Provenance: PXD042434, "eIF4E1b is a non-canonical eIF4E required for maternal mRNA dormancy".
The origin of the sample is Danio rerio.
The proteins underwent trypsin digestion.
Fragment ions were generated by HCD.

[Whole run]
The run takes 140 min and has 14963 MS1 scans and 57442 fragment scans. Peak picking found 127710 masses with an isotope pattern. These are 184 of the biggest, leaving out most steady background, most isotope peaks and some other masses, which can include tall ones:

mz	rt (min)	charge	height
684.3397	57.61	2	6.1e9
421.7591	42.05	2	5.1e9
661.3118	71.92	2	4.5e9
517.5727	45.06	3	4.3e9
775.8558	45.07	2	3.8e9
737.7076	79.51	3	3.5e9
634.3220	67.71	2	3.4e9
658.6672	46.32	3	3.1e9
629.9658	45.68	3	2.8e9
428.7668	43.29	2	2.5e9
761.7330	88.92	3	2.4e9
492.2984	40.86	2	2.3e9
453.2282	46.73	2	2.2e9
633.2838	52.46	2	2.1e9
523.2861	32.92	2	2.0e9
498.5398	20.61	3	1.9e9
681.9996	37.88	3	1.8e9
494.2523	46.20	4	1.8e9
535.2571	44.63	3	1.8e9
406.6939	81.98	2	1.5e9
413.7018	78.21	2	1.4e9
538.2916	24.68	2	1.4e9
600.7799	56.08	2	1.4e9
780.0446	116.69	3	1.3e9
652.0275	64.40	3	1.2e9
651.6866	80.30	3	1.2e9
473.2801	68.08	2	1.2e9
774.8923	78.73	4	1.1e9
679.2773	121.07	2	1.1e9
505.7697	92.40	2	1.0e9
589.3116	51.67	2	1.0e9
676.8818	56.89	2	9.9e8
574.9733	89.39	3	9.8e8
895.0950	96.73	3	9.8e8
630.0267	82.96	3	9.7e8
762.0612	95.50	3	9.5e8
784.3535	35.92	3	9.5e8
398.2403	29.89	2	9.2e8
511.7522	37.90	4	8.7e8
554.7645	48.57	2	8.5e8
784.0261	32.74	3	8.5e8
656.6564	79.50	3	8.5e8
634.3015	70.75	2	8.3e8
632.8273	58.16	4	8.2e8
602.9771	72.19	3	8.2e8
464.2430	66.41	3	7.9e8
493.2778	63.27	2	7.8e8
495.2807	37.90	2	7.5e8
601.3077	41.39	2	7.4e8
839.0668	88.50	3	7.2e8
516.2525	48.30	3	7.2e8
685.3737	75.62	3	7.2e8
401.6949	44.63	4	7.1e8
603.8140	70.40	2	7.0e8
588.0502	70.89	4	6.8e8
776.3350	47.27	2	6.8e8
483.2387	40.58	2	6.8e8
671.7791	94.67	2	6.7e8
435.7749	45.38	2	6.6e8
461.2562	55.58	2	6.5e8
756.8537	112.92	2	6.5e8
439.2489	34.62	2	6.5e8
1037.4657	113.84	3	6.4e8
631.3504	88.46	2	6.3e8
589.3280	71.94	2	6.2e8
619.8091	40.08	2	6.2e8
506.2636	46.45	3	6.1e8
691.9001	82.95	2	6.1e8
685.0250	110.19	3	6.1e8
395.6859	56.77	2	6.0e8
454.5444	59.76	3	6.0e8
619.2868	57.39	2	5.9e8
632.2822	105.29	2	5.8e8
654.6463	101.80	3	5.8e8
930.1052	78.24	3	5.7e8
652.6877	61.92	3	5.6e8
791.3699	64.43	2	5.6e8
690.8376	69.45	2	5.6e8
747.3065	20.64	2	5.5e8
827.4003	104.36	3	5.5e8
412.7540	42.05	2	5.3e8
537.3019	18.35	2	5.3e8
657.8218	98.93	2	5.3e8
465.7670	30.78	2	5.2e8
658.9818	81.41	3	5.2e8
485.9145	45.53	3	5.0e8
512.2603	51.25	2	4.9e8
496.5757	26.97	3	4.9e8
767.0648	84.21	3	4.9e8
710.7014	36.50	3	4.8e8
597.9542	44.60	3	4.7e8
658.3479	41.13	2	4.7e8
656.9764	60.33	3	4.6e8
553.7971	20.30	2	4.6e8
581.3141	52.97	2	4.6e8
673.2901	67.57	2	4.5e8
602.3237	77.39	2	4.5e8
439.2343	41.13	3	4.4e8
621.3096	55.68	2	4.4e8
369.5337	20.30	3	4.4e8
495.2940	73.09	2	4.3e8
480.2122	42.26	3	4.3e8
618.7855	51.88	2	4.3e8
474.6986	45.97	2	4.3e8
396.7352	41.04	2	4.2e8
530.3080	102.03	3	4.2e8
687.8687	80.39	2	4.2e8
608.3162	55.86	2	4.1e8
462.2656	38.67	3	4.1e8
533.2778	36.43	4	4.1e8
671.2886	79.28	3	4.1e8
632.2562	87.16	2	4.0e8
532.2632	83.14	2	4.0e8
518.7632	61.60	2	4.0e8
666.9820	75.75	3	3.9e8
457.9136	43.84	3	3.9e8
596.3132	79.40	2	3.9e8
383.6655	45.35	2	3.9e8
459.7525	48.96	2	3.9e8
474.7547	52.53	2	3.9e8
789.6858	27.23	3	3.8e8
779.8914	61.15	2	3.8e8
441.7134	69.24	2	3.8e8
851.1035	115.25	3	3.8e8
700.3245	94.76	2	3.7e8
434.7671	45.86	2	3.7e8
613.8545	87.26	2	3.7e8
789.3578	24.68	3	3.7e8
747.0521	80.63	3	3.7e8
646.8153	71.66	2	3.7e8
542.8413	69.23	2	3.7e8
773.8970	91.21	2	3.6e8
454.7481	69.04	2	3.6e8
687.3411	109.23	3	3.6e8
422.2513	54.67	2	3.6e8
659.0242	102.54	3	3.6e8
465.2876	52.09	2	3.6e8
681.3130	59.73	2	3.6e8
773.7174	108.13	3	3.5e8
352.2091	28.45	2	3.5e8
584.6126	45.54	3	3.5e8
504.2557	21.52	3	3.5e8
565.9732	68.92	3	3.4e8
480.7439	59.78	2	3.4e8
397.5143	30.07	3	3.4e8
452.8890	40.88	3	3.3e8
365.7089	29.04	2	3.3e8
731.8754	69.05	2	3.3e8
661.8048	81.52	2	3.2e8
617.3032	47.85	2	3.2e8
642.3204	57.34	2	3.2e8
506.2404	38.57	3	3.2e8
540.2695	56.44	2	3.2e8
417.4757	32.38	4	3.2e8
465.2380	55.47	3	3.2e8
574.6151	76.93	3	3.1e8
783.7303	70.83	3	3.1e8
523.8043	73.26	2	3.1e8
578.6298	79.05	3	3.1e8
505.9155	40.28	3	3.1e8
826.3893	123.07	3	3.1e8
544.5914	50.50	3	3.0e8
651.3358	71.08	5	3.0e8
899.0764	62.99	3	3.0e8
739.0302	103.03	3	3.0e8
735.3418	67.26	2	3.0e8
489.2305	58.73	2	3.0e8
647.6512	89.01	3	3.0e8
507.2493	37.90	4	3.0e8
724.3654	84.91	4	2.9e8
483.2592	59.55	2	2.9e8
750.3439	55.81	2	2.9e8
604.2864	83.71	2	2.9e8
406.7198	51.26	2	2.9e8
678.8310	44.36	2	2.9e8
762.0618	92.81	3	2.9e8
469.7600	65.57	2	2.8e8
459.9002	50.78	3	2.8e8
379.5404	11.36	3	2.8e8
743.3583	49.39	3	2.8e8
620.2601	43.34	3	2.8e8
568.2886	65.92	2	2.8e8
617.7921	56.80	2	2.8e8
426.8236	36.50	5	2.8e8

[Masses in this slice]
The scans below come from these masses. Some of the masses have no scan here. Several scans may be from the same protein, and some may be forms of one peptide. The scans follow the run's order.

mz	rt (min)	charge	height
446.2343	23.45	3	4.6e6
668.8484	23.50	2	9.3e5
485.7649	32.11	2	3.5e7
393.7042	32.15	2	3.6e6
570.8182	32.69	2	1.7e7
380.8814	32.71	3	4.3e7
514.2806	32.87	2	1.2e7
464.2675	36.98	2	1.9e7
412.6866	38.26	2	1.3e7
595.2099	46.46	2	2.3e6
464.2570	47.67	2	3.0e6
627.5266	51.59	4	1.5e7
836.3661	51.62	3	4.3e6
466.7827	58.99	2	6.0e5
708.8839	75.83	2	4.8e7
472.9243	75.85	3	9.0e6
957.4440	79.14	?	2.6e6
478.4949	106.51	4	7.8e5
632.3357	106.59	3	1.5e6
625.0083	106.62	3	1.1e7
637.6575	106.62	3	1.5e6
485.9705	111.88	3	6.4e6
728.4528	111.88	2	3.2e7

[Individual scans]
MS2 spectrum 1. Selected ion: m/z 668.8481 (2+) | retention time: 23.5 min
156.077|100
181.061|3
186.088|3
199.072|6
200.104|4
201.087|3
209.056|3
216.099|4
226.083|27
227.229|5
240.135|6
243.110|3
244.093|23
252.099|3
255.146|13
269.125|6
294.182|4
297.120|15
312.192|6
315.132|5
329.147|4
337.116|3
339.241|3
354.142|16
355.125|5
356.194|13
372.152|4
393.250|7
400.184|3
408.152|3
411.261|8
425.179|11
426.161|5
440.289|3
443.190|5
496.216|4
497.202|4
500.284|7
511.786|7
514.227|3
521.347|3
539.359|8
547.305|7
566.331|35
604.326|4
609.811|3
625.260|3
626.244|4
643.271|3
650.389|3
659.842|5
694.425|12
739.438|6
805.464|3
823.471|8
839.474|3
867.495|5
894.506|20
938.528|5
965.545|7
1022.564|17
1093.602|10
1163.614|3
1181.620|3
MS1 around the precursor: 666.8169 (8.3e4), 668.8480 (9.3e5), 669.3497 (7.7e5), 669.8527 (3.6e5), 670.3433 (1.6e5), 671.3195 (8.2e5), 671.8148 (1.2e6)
Peak identities: 156.08: y1; 186.09: internal-NA; 200.10: internal-AGA; 201.09: internal-AE; 216.10: a2; 226.08: b2-H2O; 243.11: internal-NAG; 244.09: b2; 255.15: y2; 294.18: internal-PIT-H2O; 297.12: b3-H2O; 312.19: internal-PIT; 315.13: b3; 329.15: internal-GAAE; 339.24: internal-KPI; 354.14: b4-H2O; 355.13: b4-NH3; 356.19: y3; 372.15: b4; 411.26: internal-PITV; 425.18: b5-H2O; 426.16: b5-NH3; 440.29: internal-KPIT; 443.19: b5; 496.22: b6-H2O; 497.20: b6-NH3; 511.79: y10 2+; 514.23: b6; 547.31: y11 2+; 566.33: y5; 604.33: y12 2+; 625.26: b7-H2O; 626.24: b7-NH3; 643.27: b7; 659.84: parent-H2O 2+; 694.43: y6; 805.46: y7-H2O; 823.47: y7; 894.51: y8; 965.55: y9; 1022.56: y10; 1093.60: y11; 1163.61: b12-H2O; 1181.62: b12
Possible sequences:
1. ENAGAAEKPITVH: 99%

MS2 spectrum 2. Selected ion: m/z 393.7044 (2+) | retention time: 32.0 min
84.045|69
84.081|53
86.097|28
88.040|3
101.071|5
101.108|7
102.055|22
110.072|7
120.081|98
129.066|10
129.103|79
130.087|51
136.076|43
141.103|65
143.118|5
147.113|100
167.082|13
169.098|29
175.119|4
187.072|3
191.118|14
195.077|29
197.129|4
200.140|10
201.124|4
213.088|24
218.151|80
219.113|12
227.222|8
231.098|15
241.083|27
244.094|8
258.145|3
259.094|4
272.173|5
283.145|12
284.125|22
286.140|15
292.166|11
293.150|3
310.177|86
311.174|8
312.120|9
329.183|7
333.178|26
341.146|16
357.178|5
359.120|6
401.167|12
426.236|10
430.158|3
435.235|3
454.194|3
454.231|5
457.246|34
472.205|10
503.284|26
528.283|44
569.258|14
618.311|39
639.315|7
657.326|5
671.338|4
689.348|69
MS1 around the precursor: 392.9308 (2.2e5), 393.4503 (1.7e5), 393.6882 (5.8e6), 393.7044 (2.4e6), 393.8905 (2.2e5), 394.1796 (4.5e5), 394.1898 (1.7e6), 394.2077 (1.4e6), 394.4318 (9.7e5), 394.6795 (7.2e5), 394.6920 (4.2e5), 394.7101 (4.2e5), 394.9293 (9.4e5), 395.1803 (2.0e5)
Peak identities: 84.08: imm(K-NH3); 86.10: imm(L/I); 88.04: imm(D); 101.11: imm(K); 129.10: y1-H2O; 130.09: y1-NH3; 141.10: a2; 147.11: y1; 169.10: b2; 200.14: y2-H2O; 201.12: y2-NH3; 218.15: y2; 244.09: internal-ADG; 284.13: b3; 286.14: internal-DGI; 333.18: y3; 341.15: b4; 357.18: internal-ADGI; 401.17: internal-DGID; 426.24: a5; 454.23: b5; 503.28: y5; 569.26: b6; 618.31: y6; 671.34: y7-H2O; 689.35: y7
Possible sequences:
1. PADGIDAK: 99%

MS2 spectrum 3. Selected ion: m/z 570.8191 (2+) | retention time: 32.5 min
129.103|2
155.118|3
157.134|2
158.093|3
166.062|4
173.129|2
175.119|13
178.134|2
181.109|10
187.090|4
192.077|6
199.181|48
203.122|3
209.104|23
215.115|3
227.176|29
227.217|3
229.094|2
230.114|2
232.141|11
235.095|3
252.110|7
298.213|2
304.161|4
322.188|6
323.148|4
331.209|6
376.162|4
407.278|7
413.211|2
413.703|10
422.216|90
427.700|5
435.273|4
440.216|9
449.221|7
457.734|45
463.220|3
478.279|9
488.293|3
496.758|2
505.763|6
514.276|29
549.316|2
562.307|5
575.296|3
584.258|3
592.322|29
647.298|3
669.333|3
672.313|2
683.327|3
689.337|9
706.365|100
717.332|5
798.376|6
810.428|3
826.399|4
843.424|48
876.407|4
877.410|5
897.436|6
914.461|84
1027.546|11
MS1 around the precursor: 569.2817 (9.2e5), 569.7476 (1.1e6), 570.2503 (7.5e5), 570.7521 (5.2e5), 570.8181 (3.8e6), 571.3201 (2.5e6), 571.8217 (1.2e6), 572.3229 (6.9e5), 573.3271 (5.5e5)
Peak identities: 158.09: y1-NH3; 175.12: y1; 181.11: internal-AH-CO; 199.18: a2; 209.10: internal-AH; 215.12: y2-NH3; 227.18: b2; 229.09: internal-NN; 232.14: y2; 252.11: internal-HN; 298.21: b3; 322.19: internal-LAH; 323.15: internal-AHN; 331.21: y3; 376.16: internal-NNF; 407.28: a4; 413.70: y7-NH3 2+; 422.22: y7 2+; 435.27: b4; 449.22: y8-NH3 2+; 457.73: y8 2+; 478.28: y4; 505.76: y9-NH3 2+; 514.28: y9 2+; 549.32: b5; 562.31: parent-NH3 2+; 575.30: y5-NH3; 592.32: y5; 689.34: y6-NH3; 706.37: y6; 810.43: b7; 826.40: y7-NH3; 843.42: y7; 897.44: y8-NH3; 914.46: y8; 1027.55: y9
Possible sequences:
1. ILAHNNFVGR: 99%

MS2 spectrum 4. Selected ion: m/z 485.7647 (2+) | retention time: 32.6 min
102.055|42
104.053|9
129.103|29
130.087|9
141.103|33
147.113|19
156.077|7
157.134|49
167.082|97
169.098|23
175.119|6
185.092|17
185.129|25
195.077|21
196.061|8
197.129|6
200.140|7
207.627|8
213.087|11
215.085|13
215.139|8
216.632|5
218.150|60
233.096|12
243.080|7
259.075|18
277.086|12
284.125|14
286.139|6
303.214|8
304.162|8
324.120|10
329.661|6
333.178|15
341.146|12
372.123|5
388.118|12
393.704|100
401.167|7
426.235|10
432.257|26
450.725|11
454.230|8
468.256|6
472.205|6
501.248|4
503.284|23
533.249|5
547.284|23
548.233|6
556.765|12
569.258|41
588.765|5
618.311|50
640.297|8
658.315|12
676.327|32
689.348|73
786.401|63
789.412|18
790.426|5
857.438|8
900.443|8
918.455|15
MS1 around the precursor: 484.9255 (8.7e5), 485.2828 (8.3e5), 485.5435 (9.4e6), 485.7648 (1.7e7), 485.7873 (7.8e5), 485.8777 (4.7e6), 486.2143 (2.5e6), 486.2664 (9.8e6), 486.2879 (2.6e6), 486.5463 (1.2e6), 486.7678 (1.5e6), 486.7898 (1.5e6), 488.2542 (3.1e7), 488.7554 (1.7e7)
Against scan 2, this peptide measures about 184.12 Da heavier. Shared peaks include scan 2's y1, y2, y3, y5, y6 and y7.
Peak identities: 129.10: y1-H2O; 130.09: y1-NH3; 147.11: y1; 157.13: a2; 185.13: b2; 200.14: y2-H2O; 218.15: y2; 284.13: internal-PAD; 286.14: internal-DGI; 333.18: y3; 341.15: internal-PADG; 393.70: y8 2+; 401.17: internal-DGID; 454.23: internal-PADGI; 503.28: y5; 569.26: internal-PADGID; 618.31: y6; 689.35: y7; 786.40: y8; 857.44: y9
Possible sequences:
1. IAPADGIDAK: 99%
Apparently also in the isolation window: EM[Oxidation]EMELEDERK, 3+, precursor 485.54. Ions: 277.09: b2; 303.21: y2; 432.26: y3; 547.28: y4; 676.33: y5; 789.41: y6; 918.46: y7

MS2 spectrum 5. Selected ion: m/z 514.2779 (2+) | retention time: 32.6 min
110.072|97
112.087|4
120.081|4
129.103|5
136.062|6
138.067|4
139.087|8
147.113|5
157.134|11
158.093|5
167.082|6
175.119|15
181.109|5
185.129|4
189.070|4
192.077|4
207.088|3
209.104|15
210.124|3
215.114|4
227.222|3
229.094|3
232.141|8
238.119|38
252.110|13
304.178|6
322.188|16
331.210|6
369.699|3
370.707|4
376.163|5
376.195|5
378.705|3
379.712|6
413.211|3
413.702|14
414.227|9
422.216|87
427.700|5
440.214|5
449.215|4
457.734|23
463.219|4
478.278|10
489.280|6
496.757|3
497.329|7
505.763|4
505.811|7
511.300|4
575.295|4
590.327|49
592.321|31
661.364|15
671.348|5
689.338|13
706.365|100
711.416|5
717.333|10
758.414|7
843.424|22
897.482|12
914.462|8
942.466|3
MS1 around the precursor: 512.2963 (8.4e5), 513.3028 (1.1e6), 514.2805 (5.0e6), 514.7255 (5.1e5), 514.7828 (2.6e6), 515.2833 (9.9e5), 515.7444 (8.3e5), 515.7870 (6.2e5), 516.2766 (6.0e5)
Compared with scan 3, the neutral mass is about 113.08 Da lighter. Recurring here: that scan's y3, y4, y5, y6, y7, y7 2+, y8 and y8 2+. Shifted by that mass: scan 3's b3 to 185.13 (b2 here), b4 to 322.19 (b3 here).
Peak identities: 110.07: imm(H); 112.09: imm(R-NH3); 120.08: imm(F); 157.13: a2; 158.09: y1-NH3; 175.12: y1; 181.11: internal-AH-CO; 185.13: b2; 209.10: internal-AH; 215.11: y2-NH3; 229.09: internal-NN; 232.14: y2; 252.11: internal-HN; 304.18: b3-H2O; 322.19: b3; 331.21: y3; 376.16: internal-NNF; 413.70: y7-NH3 2+; 422.22: y7 2+; 457.73: y8 2+; 478.28: y4; 505.76: parent-NH3 2+; 575.30: y5-NH3; 592.32: y5; 689.34: y6-NH3; 706.37: y6; 843.42: y7; 914.46: y8
Possible sequences:
1. LAHNNFVGR: 99%

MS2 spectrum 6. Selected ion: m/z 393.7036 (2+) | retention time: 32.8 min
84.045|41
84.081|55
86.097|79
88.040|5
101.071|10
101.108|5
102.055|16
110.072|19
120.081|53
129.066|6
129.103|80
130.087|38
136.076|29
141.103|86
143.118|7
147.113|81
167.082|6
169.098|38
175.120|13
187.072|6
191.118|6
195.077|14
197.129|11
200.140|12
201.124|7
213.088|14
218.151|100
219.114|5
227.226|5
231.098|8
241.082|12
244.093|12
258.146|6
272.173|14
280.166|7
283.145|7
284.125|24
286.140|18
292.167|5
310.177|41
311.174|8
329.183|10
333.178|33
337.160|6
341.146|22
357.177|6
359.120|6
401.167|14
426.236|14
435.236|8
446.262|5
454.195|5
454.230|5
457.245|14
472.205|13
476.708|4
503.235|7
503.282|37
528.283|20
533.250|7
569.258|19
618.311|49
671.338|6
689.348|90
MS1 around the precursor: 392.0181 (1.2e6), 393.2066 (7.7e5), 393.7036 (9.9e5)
The same precursor as scan 2. Recurring here: that scan's b5, b6, y1, y2, y3, y5, y6 and y7.
Peak identities: 84.08: imm(K-NH3); 86.10: imm(L/I); 88.04: imm(D); 101.11: imm(K); 129.10: y1-H2O; 130.09: y1-NH3; 141.10: a2; 147.11: y1; 169.10: b2; 187.07: internal-AD; 200.14: y2-H2O; 201.12: y2-NH3; 218.15: y2; 244.09: internal-ADG; 284.13: b3; 286.14: internal-DGI; 333.18: y3; 341.15: b4; 357.18: internal-ADGI; 401.17: internal-DGID; 426.24: a5; 446.26: y4; 454.23: b5; 503.28: y5; 569.26: b6; 618.31: y6; 671.34: y7-H2O; 689.35: y7
Possible sequences:
1. PADGIDAK: 99%

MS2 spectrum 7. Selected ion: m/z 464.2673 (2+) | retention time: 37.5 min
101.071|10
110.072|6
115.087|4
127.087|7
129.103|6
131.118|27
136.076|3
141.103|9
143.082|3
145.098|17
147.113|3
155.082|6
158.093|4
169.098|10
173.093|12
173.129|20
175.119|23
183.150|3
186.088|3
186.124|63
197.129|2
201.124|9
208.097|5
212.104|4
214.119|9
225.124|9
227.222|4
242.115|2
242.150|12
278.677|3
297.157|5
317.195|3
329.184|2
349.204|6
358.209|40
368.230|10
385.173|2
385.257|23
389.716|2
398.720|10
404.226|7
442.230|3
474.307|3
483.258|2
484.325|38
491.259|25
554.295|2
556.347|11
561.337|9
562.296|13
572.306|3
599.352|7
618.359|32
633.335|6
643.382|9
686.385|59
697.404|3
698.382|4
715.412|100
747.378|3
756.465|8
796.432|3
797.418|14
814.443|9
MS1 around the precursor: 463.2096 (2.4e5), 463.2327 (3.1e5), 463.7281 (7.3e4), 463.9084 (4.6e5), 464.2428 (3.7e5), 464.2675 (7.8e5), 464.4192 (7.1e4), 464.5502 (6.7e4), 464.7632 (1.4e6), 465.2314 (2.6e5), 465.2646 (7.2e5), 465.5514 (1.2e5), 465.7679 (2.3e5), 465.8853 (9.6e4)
Peak identities: 101.07: imm(Q); 158.09: y1-NH3; 175.12: y1; 225.12: b2-NH3; 242.15: b2; 329.18: b3; 368.23: y3-NH3; 385.26: y3; 398.72: y7-H2O 2+; 484.33: y4; 599.35: y5; 686.39: y6; 796.43: y7-H2O; 797.42: y7-NH3; 814.44: y7
Possible sequences:
1. LQSDVPLR: 99%

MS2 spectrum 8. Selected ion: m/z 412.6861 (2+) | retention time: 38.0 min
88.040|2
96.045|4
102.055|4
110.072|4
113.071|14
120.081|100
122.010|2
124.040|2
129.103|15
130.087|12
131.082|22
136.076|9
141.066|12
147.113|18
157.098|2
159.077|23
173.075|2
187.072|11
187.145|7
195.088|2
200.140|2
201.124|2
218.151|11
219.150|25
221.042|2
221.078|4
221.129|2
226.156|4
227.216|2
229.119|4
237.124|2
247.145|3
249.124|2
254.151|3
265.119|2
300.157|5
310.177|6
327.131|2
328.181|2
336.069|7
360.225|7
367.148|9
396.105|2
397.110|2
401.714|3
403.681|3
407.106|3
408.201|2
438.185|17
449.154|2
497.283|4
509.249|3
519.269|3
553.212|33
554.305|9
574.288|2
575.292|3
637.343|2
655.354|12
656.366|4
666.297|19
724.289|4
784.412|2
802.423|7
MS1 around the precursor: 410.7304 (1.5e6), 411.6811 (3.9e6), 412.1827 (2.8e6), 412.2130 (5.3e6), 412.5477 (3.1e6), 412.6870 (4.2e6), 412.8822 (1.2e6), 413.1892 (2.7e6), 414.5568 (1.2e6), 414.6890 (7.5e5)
Peak identities: 88.04: imm(D); 129.10: y1-H2O; 130.09: y1-NH3; 131.08: a2; 141.07: b2-H2O; 147.11: y1; 159.08: b2; 200.14: y2-H2O; 201.12: y2-NH3; 218.15: y2; 254.15: b3-H2O; 300.16: internal-LDA; 336.07: internal-DAC[+45.9877]; 367.15: y3; 403.68: parent-H2O 2+; 407.11: internal-DAC[+45.9877]A; 438.19: y4; 449.15: internal-LDAC[+45.9877]; 553.21: y5; 666.30: y6
Possible sequences:
1. GTLDAC[+45.9877]AK: 90%
Apparently also in the isolation window: FVGEFTGHGGVK, 3+, precursor 412.21. Ions: 247.15: b2; 360.23: y4; 497.28: y5; 554.31: y6; 655.35: y7; 802.42: y8

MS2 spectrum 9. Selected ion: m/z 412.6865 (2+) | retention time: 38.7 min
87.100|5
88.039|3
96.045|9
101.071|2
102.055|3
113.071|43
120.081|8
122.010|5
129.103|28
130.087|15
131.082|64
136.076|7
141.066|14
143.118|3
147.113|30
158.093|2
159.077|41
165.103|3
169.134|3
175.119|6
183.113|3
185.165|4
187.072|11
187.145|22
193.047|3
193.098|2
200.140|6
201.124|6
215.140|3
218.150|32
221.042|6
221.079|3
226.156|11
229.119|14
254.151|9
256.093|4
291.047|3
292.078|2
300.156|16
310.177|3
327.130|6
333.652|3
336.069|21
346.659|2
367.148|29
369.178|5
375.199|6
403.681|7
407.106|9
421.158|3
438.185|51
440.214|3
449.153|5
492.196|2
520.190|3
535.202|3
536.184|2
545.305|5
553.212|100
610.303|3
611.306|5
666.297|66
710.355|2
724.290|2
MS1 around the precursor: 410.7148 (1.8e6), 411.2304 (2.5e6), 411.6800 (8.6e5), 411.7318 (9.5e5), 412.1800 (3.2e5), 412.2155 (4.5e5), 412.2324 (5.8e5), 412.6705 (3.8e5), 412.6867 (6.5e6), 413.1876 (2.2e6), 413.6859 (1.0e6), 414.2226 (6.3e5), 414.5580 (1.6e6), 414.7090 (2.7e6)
Same precursor as scan 8. Recurring here: that scan's b2, y1, y2, y3, y4, y5 and y6.
Peak identities: 88.04: imm(D); 129.10: y1-H2O; 130.09: y1-NH3; 131.08: a2; 141.07: b2-H2O; 147.11: y1; 159.08: b2; 187.07: internal-DA; 187.15: internal-TL-CO; 193.05: internal-AC[+45.9877]-CO; 200.14: y2-H2O; 201.12: y2-NH3; 215.14: internal-TL; 218.15: y2; 221.04: internal-AC[+45.9877]; 229.12: internal-LD; 254.15: b3-H2O; 292.08: internal-AC[+45.9877]A; 300.16: internal-LDA; 333.65: y6 2+; 336.07: internal-DAC[+45.9877]; 367.15: y3; 369.18: b4-H2O; 403.68: parent-H2O 2+; 407.11: internal-DAC[+45.9877]A; 421.16: y4-NH3; 438.19: y4; 440.21: b5-H2O; 449.15: internal-LDAC[+45.9877]; 535.20: y5-H2O; 536.18: y5-NH3; 553.21: y5; 666.30: y6
Possible sequences:
1. GTLDAC[+45.9877]AK: 90%

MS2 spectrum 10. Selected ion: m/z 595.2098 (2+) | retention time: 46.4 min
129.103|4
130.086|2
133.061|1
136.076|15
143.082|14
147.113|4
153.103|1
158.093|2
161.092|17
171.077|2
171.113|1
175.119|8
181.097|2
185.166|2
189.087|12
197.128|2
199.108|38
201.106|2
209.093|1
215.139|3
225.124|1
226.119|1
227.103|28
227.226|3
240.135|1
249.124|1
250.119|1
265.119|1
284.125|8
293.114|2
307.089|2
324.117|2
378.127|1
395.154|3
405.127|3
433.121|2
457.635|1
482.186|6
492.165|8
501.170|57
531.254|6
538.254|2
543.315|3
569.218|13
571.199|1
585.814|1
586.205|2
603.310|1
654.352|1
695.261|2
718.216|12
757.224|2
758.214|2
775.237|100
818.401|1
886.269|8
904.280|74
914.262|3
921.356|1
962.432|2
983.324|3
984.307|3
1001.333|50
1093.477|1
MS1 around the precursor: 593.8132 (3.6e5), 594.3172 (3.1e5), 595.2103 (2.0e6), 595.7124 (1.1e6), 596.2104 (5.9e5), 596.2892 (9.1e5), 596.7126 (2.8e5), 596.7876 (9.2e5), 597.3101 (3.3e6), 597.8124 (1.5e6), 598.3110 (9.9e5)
Peak identities: 158.09: y1-NH3; 161.09: a2; 171.08: b2-H2O; 171.11: internal-TP-CO; 175.12: y1; 181.10: internal-TP-H2O; 189.09: b2; 199.11: internal-TP; 209.09: internal-PE-H2O; 227.10: internal-PE; 284.13: internal-PEG; 307.09: y2-NH3; 324.12: y2; 378.13: y3-NH3; 395.15: y3; 433.12: internal-PEGC[+45.9877]; 482.19: y4; 492.17: y9-H2O 2+; 501.17: y9 2+; 569.22: y5; 586.21: parent-H2O 2+; 718.22: y6; 757.22: y7-H2O; 758.21: y7-NH3; 775.24: y7; 886.27: y8-H2O; 904.28: y8; 983.32: y9-H2O; 984.31: y9-NH3; 1001.33: y9
Possible sequences:
1. STPEGC[+45.9877]SSAC[+45.9877]R: 90%

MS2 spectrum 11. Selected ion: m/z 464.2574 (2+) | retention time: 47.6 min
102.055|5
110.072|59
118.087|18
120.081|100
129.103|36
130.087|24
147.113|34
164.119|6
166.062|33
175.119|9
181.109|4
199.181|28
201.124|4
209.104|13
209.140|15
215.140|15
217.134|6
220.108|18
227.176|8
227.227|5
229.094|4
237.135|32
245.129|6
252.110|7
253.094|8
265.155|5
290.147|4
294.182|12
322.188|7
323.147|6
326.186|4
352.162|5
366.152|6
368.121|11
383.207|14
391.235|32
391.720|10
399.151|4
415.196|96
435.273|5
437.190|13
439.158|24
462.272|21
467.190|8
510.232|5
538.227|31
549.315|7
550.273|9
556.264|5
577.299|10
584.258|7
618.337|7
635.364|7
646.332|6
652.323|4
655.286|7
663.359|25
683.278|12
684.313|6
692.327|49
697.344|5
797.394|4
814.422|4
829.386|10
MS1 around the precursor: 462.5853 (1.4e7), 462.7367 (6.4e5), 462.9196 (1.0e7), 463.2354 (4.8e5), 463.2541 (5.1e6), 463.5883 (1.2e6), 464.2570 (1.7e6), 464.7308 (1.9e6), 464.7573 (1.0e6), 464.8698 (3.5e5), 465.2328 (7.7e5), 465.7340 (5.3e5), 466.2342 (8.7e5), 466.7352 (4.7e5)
Against scan 3, the neutral mass is about 213.12 Da lighter. Recurring here: scan 3's b2, b4 and b5. Moved by the same mass: scan 3's y3 to 118.09 (y1 here), y4 to 265.16 (y2 here), y9 to 814.42 (y7 here).
Peak identities: 110.07: imm(H); 118.09: y1; 120.08: imm(F); 199.18: a2; 227.18: b2; 265.16: y2; 322.19: internal-LAH; 323.15: internal-AHN; 366.15: internal-HNN; 435.27: b4; 437.19: internal-AHNN; 549.32: b5; 635.36: a6; 646.33: b6-NH3; 663.36: b6; 684.31: y6-NH3; 797.39: y7-NH3; 814.42: y7
Possible sequences:
1. ILAHNNFV: 85%

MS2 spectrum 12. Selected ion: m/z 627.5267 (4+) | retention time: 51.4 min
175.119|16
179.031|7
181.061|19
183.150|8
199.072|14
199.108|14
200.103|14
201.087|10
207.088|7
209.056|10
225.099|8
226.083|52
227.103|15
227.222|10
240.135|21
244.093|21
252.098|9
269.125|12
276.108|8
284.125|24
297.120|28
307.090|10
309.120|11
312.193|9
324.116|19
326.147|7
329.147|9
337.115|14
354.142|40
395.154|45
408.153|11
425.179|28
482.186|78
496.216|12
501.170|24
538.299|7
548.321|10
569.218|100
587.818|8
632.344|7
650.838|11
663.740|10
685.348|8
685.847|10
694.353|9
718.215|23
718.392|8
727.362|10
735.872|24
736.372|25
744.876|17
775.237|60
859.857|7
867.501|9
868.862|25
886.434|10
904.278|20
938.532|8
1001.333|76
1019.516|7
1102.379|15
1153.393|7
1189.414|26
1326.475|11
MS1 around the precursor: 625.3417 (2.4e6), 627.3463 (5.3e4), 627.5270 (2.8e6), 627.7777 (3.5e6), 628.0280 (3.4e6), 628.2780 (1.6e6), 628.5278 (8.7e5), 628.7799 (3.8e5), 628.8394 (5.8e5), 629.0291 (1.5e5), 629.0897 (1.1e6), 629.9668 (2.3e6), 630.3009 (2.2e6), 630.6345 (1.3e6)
Relative to scan 10, the neutral mass is about 1317.67 Da heavier. The peaks in common include that scan's y3, y4, y5, y6, y7, y8, y9 and y9 2+.
Peak identities: 175.12: y1; 199.11: internal-TP; 200.10: internal-AGA; 201.09: internal-AE; 207.09: internal-HS-H2O; 225.10: internal-HS; 226.08: b2-H2O; 227.10: internal-PE; 244.09: b2; 276.11: y5-H2O 2+; 284.13: internal-PEG; 297.12: b3-H2O; 307.09: y2-NH3; 312.19: internal-PIT; 324.12: y2; 326.15: internal-HST; 329.15: internal-GAAE; 354.14: b4-H2O; 395.15: y3; 425.18: b5-H2O; 482.19: y4; 496.22: b6-H2O; 501.17: y9 2+; 548.32: internal-PITVH; 569.22: y5; 650.84: b13-H2O 2+; 663.74: y12 2+; 694.35: b14-H2O 2+; 718.22: y6; 744.88: b15-H2O 2+; 775.24: y7; 859.86: y16-H2O 2+; 868.86: y16 2+; 886.43: b18-H2O 2+; 904.28: y8; 1001.33: y9; 1102.38: y10; 1189.41: y11; 1326.48: y12
Possible sequences:
1. ENAGAAEKPITVHSTPEGC[+45.9877]SSAC[+45.9877]R: 90%

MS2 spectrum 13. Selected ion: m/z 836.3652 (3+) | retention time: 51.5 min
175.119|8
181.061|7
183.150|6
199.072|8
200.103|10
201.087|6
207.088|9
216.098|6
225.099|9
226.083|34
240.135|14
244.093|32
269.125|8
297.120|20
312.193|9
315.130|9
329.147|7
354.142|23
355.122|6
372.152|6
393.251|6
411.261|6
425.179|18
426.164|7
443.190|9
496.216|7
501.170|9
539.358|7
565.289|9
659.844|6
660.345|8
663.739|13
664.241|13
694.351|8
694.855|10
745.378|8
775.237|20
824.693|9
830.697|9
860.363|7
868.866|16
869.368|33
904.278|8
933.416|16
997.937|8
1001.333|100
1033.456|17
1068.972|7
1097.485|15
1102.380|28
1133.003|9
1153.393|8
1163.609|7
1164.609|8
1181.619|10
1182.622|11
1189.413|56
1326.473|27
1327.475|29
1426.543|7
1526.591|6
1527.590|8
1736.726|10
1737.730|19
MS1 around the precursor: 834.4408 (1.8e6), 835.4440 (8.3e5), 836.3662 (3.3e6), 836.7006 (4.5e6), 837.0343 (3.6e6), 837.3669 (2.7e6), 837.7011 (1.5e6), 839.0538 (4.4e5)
Same neutral mass as scan 12, at another charge and at about the same time. Recurring here: scan 12's y8, y9, y9 2+, y10, y11, y12, y12 2+ and y16 2+.
Peak identities: 175.12: y1; 200.10: internal-AGA; 201.09: internal-AE; 207.09: internal-HS-H2O; 216.10: a2; 225.10: internal-HS; 226.08: b2-H2O; 244.09: b2; 297.12: b3-H2O; 312.19: internal-PIT; 315.13: b3; 329.15: internal-GAAE; 354.14: b4-H2O; 355.12: b4-NH3; 372.15: b4; 411.26: internal-PITV; 425.18: b5-H2O; 426.16: b5-NH3; 443.19: b5; 496.22: b6-H2O; 501.17: y9 2+; 659.84: b13 2+; 660.35: b13 2+ iso1; 663.74: y12 2+; 664.24: y12 2+ iso1; 694.35: b14-H2O 2+; 694.86: b14-H2O 2+ iso1; 775.24: y7; 830.70: parent-NH3 3+; 868.87: y16 2+; 904.28: y8; 1001.33: y9; 1102.38: y10; 1163.61: b12-H2O; 1164.61: b12-H2O iso1; 1181.62: b12; 1182.62: b12 iso1; 1189.41: y11; 1326.47: y12; 1327.48: y12 iso1; 1526.59: y14; 1527.59: y14 iso1; 1736.73: y16; 1737.73: y16 iso1
Possible sequences:
1. ENAGAAEKPITVHSTPEGC[+45.9877]SSAC[+45.9877]R: 90%

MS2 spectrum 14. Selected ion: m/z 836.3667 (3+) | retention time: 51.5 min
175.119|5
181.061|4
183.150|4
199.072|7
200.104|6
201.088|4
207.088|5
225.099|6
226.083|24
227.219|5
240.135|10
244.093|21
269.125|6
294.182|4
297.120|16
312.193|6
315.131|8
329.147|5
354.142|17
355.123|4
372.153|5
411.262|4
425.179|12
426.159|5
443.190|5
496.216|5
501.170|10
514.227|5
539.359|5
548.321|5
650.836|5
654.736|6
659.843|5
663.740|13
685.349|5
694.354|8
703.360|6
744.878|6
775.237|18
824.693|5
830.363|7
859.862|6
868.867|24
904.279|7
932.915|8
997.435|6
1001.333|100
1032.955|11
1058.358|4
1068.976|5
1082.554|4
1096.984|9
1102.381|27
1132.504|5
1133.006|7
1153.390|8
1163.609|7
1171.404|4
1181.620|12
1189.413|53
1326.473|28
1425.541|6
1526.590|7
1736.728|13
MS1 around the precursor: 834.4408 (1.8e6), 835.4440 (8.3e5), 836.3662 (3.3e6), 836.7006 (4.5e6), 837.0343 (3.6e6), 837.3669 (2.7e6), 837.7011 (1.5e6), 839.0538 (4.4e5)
The same neutral mass as scan 12, in a different charge state and at about the same time. The peaks in common include that scan's y8, y9, y9 2+, y10, y11, y12, y12 2+ and y16 2+.
Peak identities: 175.12: y1; 200.10: internal-AGA; 201.09: internal-AE; 207.09: internal-HS-H2O; 225.10: internal-HS; 226.08: b2-H2O; 244.09: b2; 294.18: internal-PIT-H2O; 297.12: b3-H2O; 312.19: internal-PIT; 315.13: b3; 329.15: internal-GAAE; 354.14: b4-H2O; 355.12: b4-NH3; 372.15: b4; 411.26: internal-PITV; 425.18: b5-H2O; 426.16: b5-NH3; 443.19: b5; 496.22: b6-H2O; 501.17: y9 2+; 514.23: b6; 548.32: internal-PITVH; 650.84: b13-H2O 2+; 654.74: y12-H2O 2+; 659.84: b13 2+; 663.74: y12 2+; 694.35: b14-H2O 2+; 703.36: b14 2+; 744.88: b15-H2O 2+; 775.24: y7; 830.36: parent-H2O 3+; 859.86: y16-H2O 2+; 868.87: y16 2+; 904.28: y8; 932.92: y17 2+; 997.44: y18 2+; 1001.33: y9; 1032.96: y19 2+; 1082.55: b11; 1096.98: y21 2+; 1102.38: y10; 1132.50: y22 2+; 1133.01: y22 2+ iso1; 1163.61: b12-H2O; 1171.40: y11-H2O; 1181.62: b12; 1189.41: y11; 1326.47: y12; 1425.54: y13; 1526.59: y14; 1736.73: y16
Possible sequences:
1. ENAGAAEKPITVHSTPEGC[+45.9877]SSAC[+45.9877]R: 90%

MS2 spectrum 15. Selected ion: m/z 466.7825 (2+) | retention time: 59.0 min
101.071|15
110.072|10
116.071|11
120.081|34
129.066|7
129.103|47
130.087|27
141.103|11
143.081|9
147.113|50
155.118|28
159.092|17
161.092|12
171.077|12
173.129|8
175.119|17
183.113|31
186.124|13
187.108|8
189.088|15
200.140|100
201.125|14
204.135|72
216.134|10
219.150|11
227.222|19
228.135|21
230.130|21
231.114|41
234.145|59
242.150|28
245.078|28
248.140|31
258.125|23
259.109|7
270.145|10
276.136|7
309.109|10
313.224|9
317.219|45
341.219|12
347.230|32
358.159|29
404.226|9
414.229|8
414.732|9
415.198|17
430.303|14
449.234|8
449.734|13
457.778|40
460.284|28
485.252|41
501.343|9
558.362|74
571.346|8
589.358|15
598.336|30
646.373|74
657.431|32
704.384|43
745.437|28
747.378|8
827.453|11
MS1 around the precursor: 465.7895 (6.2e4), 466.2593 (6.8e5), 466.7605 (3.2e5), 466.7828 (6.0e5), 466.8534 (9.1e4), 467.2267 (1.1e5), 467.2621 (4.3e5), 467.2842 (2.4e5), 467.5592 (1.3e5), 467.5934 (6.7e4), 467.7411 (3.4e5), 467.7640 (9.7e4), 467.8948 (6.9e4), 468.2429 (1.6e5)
Peak identities: 101.07: a1; 120.08: imm(F); 129.10: y1-H2O; 130.09: y1-NH3; 147.11: y1; 186.12: y2-H2O; 187.11: y2-NH3; 204.14: y2; 228.14: internal-VGA; 242.15: internal-GAI; 248.14: a2; 258.13: b2-H2O; 259.11: b2-NH3; 276.14: b2; 317.22: y3; 341.22: internal-VGAI; 415.20: b4-NH3; 430.30: y4; 457.78: parent-H2O 2+; 485.25: b5-H2O; 501.34: y5; 558.36: y6; 598.34: b6-H2O; 657.43: y7
Possible sequences:
1. QFVGAIIGK: 99%

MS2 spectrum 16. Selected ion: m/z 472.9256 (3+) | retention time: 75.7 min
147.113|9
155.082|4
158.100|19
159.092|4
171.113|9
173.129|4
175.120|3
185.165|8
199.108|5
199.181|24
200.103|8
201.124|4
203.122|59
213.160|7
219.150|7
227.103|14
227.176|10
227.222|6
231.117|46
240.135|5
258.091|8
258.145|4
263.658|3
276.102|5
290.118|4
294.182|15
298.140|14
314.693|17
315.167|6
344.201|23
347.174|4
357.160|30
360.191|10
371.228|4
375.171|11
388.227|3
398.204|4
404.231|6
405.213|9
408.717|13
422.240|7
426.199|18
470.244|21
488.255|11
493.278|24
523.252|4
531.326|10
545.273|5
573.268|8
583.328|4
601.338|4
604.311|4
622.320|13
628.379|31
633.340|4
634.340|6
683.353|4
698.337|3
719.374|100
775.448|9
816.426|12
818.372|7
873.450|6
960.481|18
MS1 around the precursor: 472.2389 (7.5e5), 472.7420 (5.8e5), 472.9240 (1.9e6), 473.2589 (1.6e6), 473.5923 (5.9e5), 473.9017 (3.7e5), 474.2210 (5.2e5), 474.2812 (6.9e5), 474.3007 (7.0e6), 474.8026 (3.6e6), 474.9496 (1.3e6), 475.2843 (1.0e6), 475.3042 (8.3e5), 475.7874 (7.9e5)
Peak identities: 147.11: y1; 155.08: internal-GP; 173.13: internal-IS-CO; 185.17: internal-VI-CO; 199.11: internal-PE-CO; 199.18: internal-II-CO; 200.10: internal-AQ; 201.12: internal-IS; 203.12: a2; 213.16: internal-VI; 227.10: internal-PE; 227.18: internal-II; 231.12: b2; 240.14: internal-ISG-H2O; 258.15: internal-ISG; 294.18: y2; 298.14: internal-PEA; 344.20: b3; 347.17: internal-AQF; 360.19: y6 2+; 371.23: internal-IISG; 404.23: y3-H2O; 405.21: y3-NH3; 408.72: y7 2+; 422.24: y3; 426.20: internal-PEAQ; 493.28: y4; 523.25: internal-PPEAQ; 573.27: internal-PEAQF; 583.33: b6-H2O; 601.34: b6; 604.31: y5-H2O; 622.32: y5; 719.37: y6; 816.43: y7; 873.45: y8; 960.48: y9
Possible sequences:
1. MVIISGPPEAQFK: 98%

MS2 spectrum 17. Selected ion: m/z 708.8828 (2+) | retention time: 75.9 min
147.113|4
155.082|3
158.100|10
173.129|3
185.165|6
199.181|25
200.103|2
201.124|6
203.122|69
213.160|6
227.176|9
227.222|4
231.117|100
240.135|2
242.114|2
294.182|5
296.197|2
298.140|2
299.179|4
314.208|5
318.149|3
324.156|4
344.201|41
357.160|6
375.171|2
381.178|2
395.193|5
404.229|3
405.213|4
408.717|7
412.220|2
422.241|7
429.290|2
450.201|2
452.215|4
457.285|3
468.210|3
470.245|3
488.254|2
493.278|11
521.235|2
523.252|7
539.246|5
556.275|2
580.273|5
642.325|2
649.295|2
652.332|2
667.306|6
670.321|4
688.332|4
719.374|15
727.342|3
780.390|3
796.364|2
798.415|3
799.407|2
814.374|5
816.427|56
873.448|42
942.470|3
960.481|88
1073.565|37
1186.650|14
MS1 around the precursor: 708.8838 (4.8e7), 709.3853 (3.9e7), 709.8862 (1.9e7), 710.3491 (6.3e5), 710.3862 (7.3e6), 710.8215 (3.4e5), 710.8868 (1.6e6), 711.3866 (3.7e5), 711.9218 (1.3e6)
Same neutral mass as scan 16, at another charge and at about the same time. Shared peaks include scan 16's y2, y3, y4, y6, y7, y7 2+, y8 and y9.
Peak identities: 147.11: y1; 155.08: internal-GP; 173.13: internal-IS-CO; 185.17: internal-VI-CO; 199.18: internal-II-CO; 200.10: internal-AQ; 201.12: internal-IS; 203.12: a2; 213.16: internal-VI; 227.18: internal-II; 231.12: b2; 242.11: internal-SGP; 294.18: y2; 296.20: internal-IIS-H2O; 298.14: internal-PEA; 314.21: internal-IIS; 324.16: internal-PPE; 344.20: b3; 381.18: internal-GPPE; 395.19: internal-PPEA; 404.23: y3-H2O; 405.21: y3-NH3; 408.72: y7 2+; 422.24: y3; 429.29: a4; 457.29: b4; 493.28: y4; 523.25: internal-PPEAQ; 670.32: internal-PPEAQF; 719.37: y6; 798.42: y7-H2O; 799.41: y7-NH3; 816.43: y7; 873.45: y8; 942.47: y9-H2O; 960.48: y9; 1073.57: y10; 1186.65: y11
Possible sequences:
1. MVIISGPPEAQFK: 99%

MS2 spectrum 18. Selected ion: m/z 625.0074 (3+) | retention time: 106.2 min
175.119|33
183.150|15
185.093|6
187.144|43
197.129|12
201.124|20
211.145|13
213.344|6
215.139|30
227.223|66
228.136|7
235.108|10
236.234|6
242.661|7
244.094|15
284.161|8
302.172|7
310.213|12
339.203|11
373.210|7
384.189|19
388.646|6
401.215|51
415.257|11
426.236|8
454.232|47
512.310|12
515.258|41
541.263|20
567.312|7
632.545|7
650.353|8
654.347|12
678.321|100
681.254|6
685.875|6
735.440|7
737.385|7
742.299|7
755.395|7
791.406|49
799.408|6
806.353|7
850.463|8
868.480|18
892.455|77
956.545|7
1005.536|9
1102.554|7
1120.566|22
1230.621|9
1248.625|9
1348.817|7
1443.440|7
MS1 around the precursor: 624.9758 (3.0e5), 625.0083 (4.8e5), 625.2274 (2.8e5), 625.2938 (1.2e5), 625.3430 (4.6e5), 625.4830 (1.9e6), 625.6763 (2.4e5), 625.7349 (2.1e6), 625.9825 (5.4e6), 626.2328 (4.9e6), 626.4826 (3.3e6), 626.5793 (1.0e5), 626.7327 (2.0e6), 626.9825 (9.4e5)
Peak identities: 175.12: y1; 183.15: internal-PL-CO; 185.09: internal-SP; 187.14: a2; 197.13: b2-H2O; 201.12: internal-IS; 211.15: internal-PL; 215.14: b2; 244.09: internal-QD; 284.16: internal-TIS-H2O; 302.17: internal-TIS; 310.21: b3-H2O; 339.20: internal-PLQ; 384.19: y3-NH3; 401.22: y3; 415.26: b4; 426.24: internal-SPLQ; 454.23: internal-PLQD; 512.31: b5; 515.26: y4; 567.31: internal-PLQDL; 678.32: y5; 735.44: b7-H2O; 791.41: y6; 850.46: b8-H2O; 868.48: b8; 892.46: y7; 1005.54: y8; 1102.55: y9-H2O; 1120.57: y9; 1230.62: y10-H2O; 1248.63: y10
Possible sequences:
1. ITISPLQDLTLYNPER: 99%

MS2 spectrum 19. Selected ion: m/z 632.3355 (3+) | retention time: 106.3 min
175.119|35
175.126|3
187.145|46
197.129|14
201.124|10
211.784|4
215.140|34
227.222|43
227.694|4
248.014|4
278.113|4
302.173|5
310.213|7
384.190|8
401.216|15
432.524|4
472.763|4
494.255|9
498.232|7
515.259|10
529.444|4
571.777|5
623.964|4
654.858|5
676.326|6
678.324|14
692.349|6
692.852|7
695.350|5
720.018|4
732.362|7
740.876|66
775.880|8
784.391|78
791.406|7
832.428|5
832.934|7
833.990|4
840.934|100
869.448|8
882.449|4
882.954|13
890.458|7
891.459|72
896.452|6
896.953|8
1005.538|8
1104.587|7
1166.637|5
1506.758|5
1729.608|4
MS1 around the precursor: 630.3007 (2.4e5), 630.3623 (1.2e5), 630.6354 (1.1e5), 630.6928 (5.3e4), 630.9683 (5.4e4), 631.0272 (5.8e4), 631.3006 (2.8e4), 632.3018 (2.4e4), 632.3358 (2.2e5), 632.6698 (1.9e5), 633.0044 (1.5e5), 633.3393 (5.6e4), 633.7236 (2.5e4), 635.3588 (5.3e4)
Compared with scan 18, the neutral mass is about 21.98 Da heavier. Recurring here: scan 18's b2, y1, y3, y4, y5, y6 and y8. Moved by the same mass: scan 18's b8 to 890.46.
Peak identities: 175.12: y1; 187.15: a2; 197.13: b2-H2O; 201.12: internal-IS; 215.14: b2; 278.11: internal-YN; 302.17: internal-TIS; 310.21: b3-H2O; 384.19: y3-NH3; 401.22: y3; 498.23: y4-NH3; 515.26: y4; 571.78: y9 2+; 678.32: y5; 692.35: y11 2+; 692.85: y11 2+ iso1; 732.36: y12-NH3 2+; 740.88: y12 2+; 775.88: y13-NH3 2+; 784.39: y13 2+; 791.41: y6; 832.43: y14-NH3 2+; 832.93: y14-NH3 2+ iso1; 840.93: y14 2+; 882.45: y15-H2O 2+; 890.46: b8; 891.46: y15 2+; 1005.54: y8; 1104.59: b10
Possible sequences:
1. ITISPLQDLTLYNPER + a sodium ion in place of a proton (+21.982 Da) (site open): 90%

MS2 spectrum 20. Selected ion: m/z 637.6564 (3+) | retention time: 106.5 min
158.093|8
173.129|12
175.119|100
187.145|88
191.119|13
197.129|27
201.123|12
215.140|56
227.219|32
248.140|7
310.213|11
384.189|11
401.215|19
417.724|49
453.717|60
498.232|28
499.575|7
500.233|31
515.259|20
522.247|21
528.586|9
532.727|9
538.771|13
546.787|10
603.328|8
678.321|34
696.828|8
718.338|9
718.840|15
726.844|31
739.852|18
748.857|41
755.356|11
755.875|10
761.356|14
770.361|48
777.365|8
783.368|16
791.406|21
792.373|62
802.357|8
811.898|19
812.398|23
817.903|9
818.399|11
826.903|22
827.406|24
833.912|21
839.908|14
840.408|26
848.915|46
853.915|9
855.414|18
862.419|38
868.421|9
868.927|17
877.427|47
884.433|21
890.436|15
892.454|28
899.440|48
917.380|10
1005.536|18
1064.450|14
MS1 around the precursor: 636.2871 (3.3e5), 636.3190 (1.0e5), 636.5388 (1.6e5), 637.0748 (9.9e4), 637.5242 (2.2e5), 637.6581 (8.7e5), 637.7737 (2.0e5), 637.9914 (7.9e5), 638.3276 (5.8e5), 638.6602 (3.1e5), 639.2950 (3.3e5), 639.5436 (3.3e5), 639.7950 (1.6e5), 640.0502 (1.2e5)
Relative to scan 18, this peptide measures about 37.95 Da heavier. Recurring here: scan 18's b2, y1, y3, y4, y5, y6, y7 and y8.
Peak identities: 158.09: y1-NH3; 173.13: internal-IS-CO; 175.12: y1; 187.15: a2; 197.13: b2-H2O; 201.12: internal-IS; 215.14: b2; 310.21: b3-H2O; 384.19: y3-NH3; 401.22: y3; 498.23: y4-NH3; 515.26: y4; 528.59: y13 3+; 678.32: y5; 739.85: y12-H2O 2+; 748.86: y12 2+; 783.37: y13-H2O 2+; 791.41: y6; 792.37: y13 2+; 839.91: y14-H2O 2+; 840.41: y14-NH3 2+; 848.92: y14 2+; 890.44: y15-H2O 2+; 892.45: y7; 899.44: y15 2+; 1005.54: y8
Possible sequences:
1. ITISPLQDLTLYNPER + a calcium ion in place of two protons (+37.947 Da) (site open): 90%

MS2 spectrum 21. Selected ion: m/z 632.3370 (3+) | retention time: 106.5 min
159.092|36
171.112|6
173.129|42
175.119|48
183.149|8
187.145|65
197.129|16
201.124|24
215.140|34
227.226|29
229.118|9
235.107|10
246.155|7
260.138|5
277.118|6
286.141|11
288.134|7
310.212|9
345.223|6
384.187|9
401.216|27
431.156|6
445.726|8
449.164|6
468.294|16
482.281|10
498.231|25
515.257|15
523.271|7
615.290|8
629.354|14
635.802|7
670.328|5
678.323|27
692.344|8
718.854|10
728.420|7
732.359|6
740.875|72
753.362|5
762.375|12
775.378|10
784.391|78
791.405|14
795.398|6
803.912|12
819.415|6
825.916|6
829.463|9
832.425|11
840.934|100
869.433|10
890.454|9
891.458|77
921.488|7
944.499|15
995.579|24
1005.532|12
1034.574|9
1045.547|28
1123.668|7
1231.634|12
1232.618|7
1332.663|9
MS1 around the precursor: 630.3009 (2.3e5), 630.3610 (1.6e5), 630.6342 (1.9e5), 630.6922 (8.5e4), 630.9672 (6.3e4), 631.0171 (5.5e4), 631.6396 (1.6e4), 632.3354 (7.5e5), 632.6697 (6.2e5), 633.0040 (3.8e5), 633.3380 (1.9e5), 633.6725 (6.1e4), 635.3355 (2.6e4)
The same precursor as scan 19 and at about the same time. Recurring here: that scan's y5, y6, y8, y11 2+, y12 2+, y13 2+, y14 2+ and y15 2+.
Peak identities: 173.13: internal-IS-CO; 175.12: y1; 187.15: a2; 197.13: b2-H2O; 201.12: internal-IS; 215.14: b2; 310.21: b3-H2O; 384.19: y3-NH3; 401.22: y3; 498.23: y4-NH3; 515.26: y4; 635.80: y10 2+; 678.32: y5; 692.34: y11 2+; 732.36: y12-NH3 2+; 740.88: y12 2+; 775.38: y13-H2O 2+; 784.39: y13 2+; 791.41: y6; 832.43: y14-NH3 2+; 840.93: y14 2+; 890.45: b8; 891.46: y15 2+; 1005.53: y8
Possible sequences:
1. ITISPLQDLTLYNPER and a sodium ion in place of a proton (+21.982 Da), position not fixed by the fragments: 90%

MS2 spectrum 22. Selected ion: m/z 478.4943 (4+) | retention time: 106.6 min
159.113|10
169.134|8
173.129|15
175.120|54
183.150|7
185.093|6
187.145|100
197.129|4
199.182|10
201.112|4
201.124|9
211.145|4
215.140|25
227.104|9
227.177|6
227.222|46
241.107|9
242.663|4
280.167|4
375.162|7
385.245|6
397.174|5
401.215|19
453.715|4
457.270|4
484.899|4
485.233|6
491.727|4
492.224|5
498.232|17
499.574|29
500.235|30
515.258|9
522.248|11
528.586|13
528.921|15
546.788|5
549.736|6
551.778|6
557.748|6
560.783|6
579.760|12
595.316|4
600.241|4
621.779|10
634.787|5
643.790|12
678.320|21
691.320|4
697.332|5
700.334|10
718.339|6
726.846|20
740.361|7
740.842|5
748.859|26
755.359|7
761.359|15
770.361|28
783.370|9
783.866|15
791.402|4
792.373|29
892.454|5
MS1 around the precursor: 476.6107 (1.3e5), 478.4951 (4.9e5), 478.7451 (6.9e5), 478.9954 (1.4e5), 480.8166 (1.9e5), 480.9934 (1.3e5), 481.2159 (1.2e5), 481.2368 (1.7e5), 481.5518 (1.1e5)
Same neutral mass as scan 20, in a different charge state and at about the same time. Shared peaks include scan 20's y1, y3, y4, y5, y6, y7, y12 2+ and y13 2+.
Peak identities: 173.13: internal-IS-CO; 175.12: y1; 183.15: internal-PL-CO; 185.09: internal-SP; 187.15: a2; 197.13: b2-H2O; 201.11: y3 2+; 201.12: internal-IS; 211.15: internal-PL; 215.14: b2; 227.10: internal-PE; 401.22: y3; 498.23: y4-NH3; 515.26: y4; 579.76: y9 2+; 634.79: y10-H2O 2+; 643.79: y10 2+; 678.32: y5; 691.32: y11-H2O 2+; 700.33: y11 2+; 748.86: y12 2+; 783.37: y13-H2O 2+; 783.87: y13-NH3 2+; 791.40: y6; 792.37: y13 2+; 892.45: y7
Possible sequences:
1. ITISPLQDLTLYNPER + a calcium ion in place of two protons (+37.947 Da) (site open): 90%

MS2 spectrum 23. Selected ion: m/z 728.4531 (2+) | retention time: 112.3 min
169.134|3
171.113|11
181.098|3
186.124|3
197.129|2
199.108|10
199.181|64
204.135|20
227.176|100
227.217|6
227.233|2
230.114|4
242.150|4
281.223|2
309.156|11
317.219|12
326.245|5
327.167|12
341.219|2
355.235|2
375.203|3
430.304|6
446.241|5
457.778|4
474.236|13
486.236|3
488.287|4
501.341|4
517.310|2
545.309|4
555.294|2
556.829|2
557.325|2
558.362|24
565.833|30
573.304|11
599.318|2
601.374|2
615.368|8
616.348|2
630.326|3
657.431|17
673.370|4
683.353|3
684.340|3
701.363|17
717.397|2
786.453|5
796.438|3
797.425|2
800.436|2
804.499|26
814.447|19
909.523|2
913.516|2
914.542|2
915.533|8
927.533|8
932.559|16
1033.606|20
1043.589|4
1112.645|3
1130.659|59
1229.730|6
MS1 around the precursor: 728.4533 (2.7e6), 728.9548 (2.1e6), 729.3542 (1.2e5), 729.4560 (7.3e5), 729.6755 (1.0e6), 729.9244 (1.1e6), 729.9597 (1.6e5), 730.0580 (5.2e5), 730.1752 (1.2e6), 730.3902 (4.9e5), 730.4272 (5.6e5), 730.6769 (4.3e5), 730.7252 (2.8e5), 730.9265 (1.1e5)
Compared with scan 15, this peptide measures about 523.34 Da heavier. Recurring here: that scan's y2, y3, y4, y5, y6 and y7.
Peak identities: 169.13: internal-VP-CO; 171.11: internal-IG; 181.10: internal-PT-H2O; 186.12: y2-H2O; 197.13: internal-VP; 199.11: internal-PT; 199.18: a2; 204.14: y2; 227.18: b2; 230.11: internal-TQ; 242.15: internal-GAI; 309.16: internal-PTQ-H2O; 317.22: y3; 326.25: b3; 327.17: internal-PTQ; 341.22: internal-VGAI; 355.24: internal-GAII; 375.20: internal-QFV; 430.30: y4; 474.24: internal-PTQF; 501.34: y5; 517.31: y10 2+; 556.83: y11-H2O 2+; 557.33: y11-NH3 2+; 558.36: y6; 565.83: y11 2+; 573.30: internal-PTQFV; 615.37: y12 2+; 630.33: internal-PTQFVG; 657.43: y7; 804.50: y8; 915.53: y9-NH3; 932.56: y9; 1033.61: y10; 1112.65: y11-H2O; 1130.66: y11; 1229.73: y12
Possible sequences:
1. LLVPTQFVGAIIGK: 95%
2. ILVPTQFVGAIIGK: 5%

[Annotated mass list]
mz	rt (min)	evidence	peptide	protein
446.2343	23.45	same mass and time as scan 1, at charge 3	ENAGAAEKPITVH	igf2bp3
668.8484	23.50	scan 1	ENAGAAEKPITVH	igf2bp3
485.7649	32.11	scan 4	IAPADGIDAK	igf2bp3
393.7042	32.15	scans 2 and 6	PADGIDAK	igf2bp3
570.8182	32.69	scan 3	ILAHNNFVGR	igf2bp3
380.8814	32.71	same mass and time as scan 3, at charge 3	ILAHNNFVGR	igf2bp3
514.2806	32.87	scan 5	LAHNNFVGR	igf2bp3 (or a close relative)
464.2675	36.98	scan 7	LQSDVPLR	igf2bp3
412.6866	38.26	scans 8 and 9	GTLDAC[+45.9877]AK	igf2bp3
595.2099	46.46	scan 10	STPEGC[+45.9877]SSAC[+45.9877]R	igf2bp3
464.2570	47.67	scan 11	ILAHNNFV	igf2bp3
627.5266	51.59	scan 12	ENAGAAEKPITVHSTPEGC[+45.9877]SSAC[+45.9877]R	igf2bp3
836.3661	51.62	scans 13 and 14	ENAGAAEKPITVHSTPEGC[+45.9877]SSAC[+45.9877]R	igf2bp3
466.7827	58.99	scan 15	QFVGAIIGK	igf2bp3
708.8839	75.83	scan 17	MVIISGPPEAQFK	igf2bp3
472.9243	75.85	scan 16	MVIISGPPEAQFK	igf2bp3
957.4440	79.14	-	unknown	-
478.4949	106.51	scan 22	ITISPLQDLTLYNPER with a calcium ion in place of two protons (+37.947 Da); the site is not settled	igf2bp3 (or a close relative)
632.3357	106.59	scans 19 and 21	ITISPLQDLTLYNPER with a sodium ion in place of a proton (+21.982 Da) (unlocalised)	igf2bp3 (or a close relative)
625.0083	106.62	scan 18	ITISPLQDLTLYNPER	igf2bp3 (or a close relative)
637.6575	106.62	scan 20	ITISPLQDLTLYNPER plus a calcium ion in place of two protons (+37.947 Da), site not determined	igf2bp3 (or a close relative)
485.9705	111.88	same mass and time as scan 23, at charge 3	LLVPTQFVGAIIGK	igf2bp3
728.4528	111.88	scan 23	LLVPTQFVGAIIGK	igf2bp3

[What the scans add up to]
- Scans 1, 2, 3, 4, 5, 6, 7, 8, 9, 10, 11, 12, 13, 14, 15, 16, 17, 18, 19, 20, 21, 22 and 23: 14 peptides of Insulin-like growth factor 2 mRNA-binding protein 3 (igf2bp3, Q9PW80). These scans cover residues 191-212, 234-257, 280-289, 309-324, 330-337, 444-453 and 456-468 of its 582 residues. 2 of the peptides could also come from a close relative.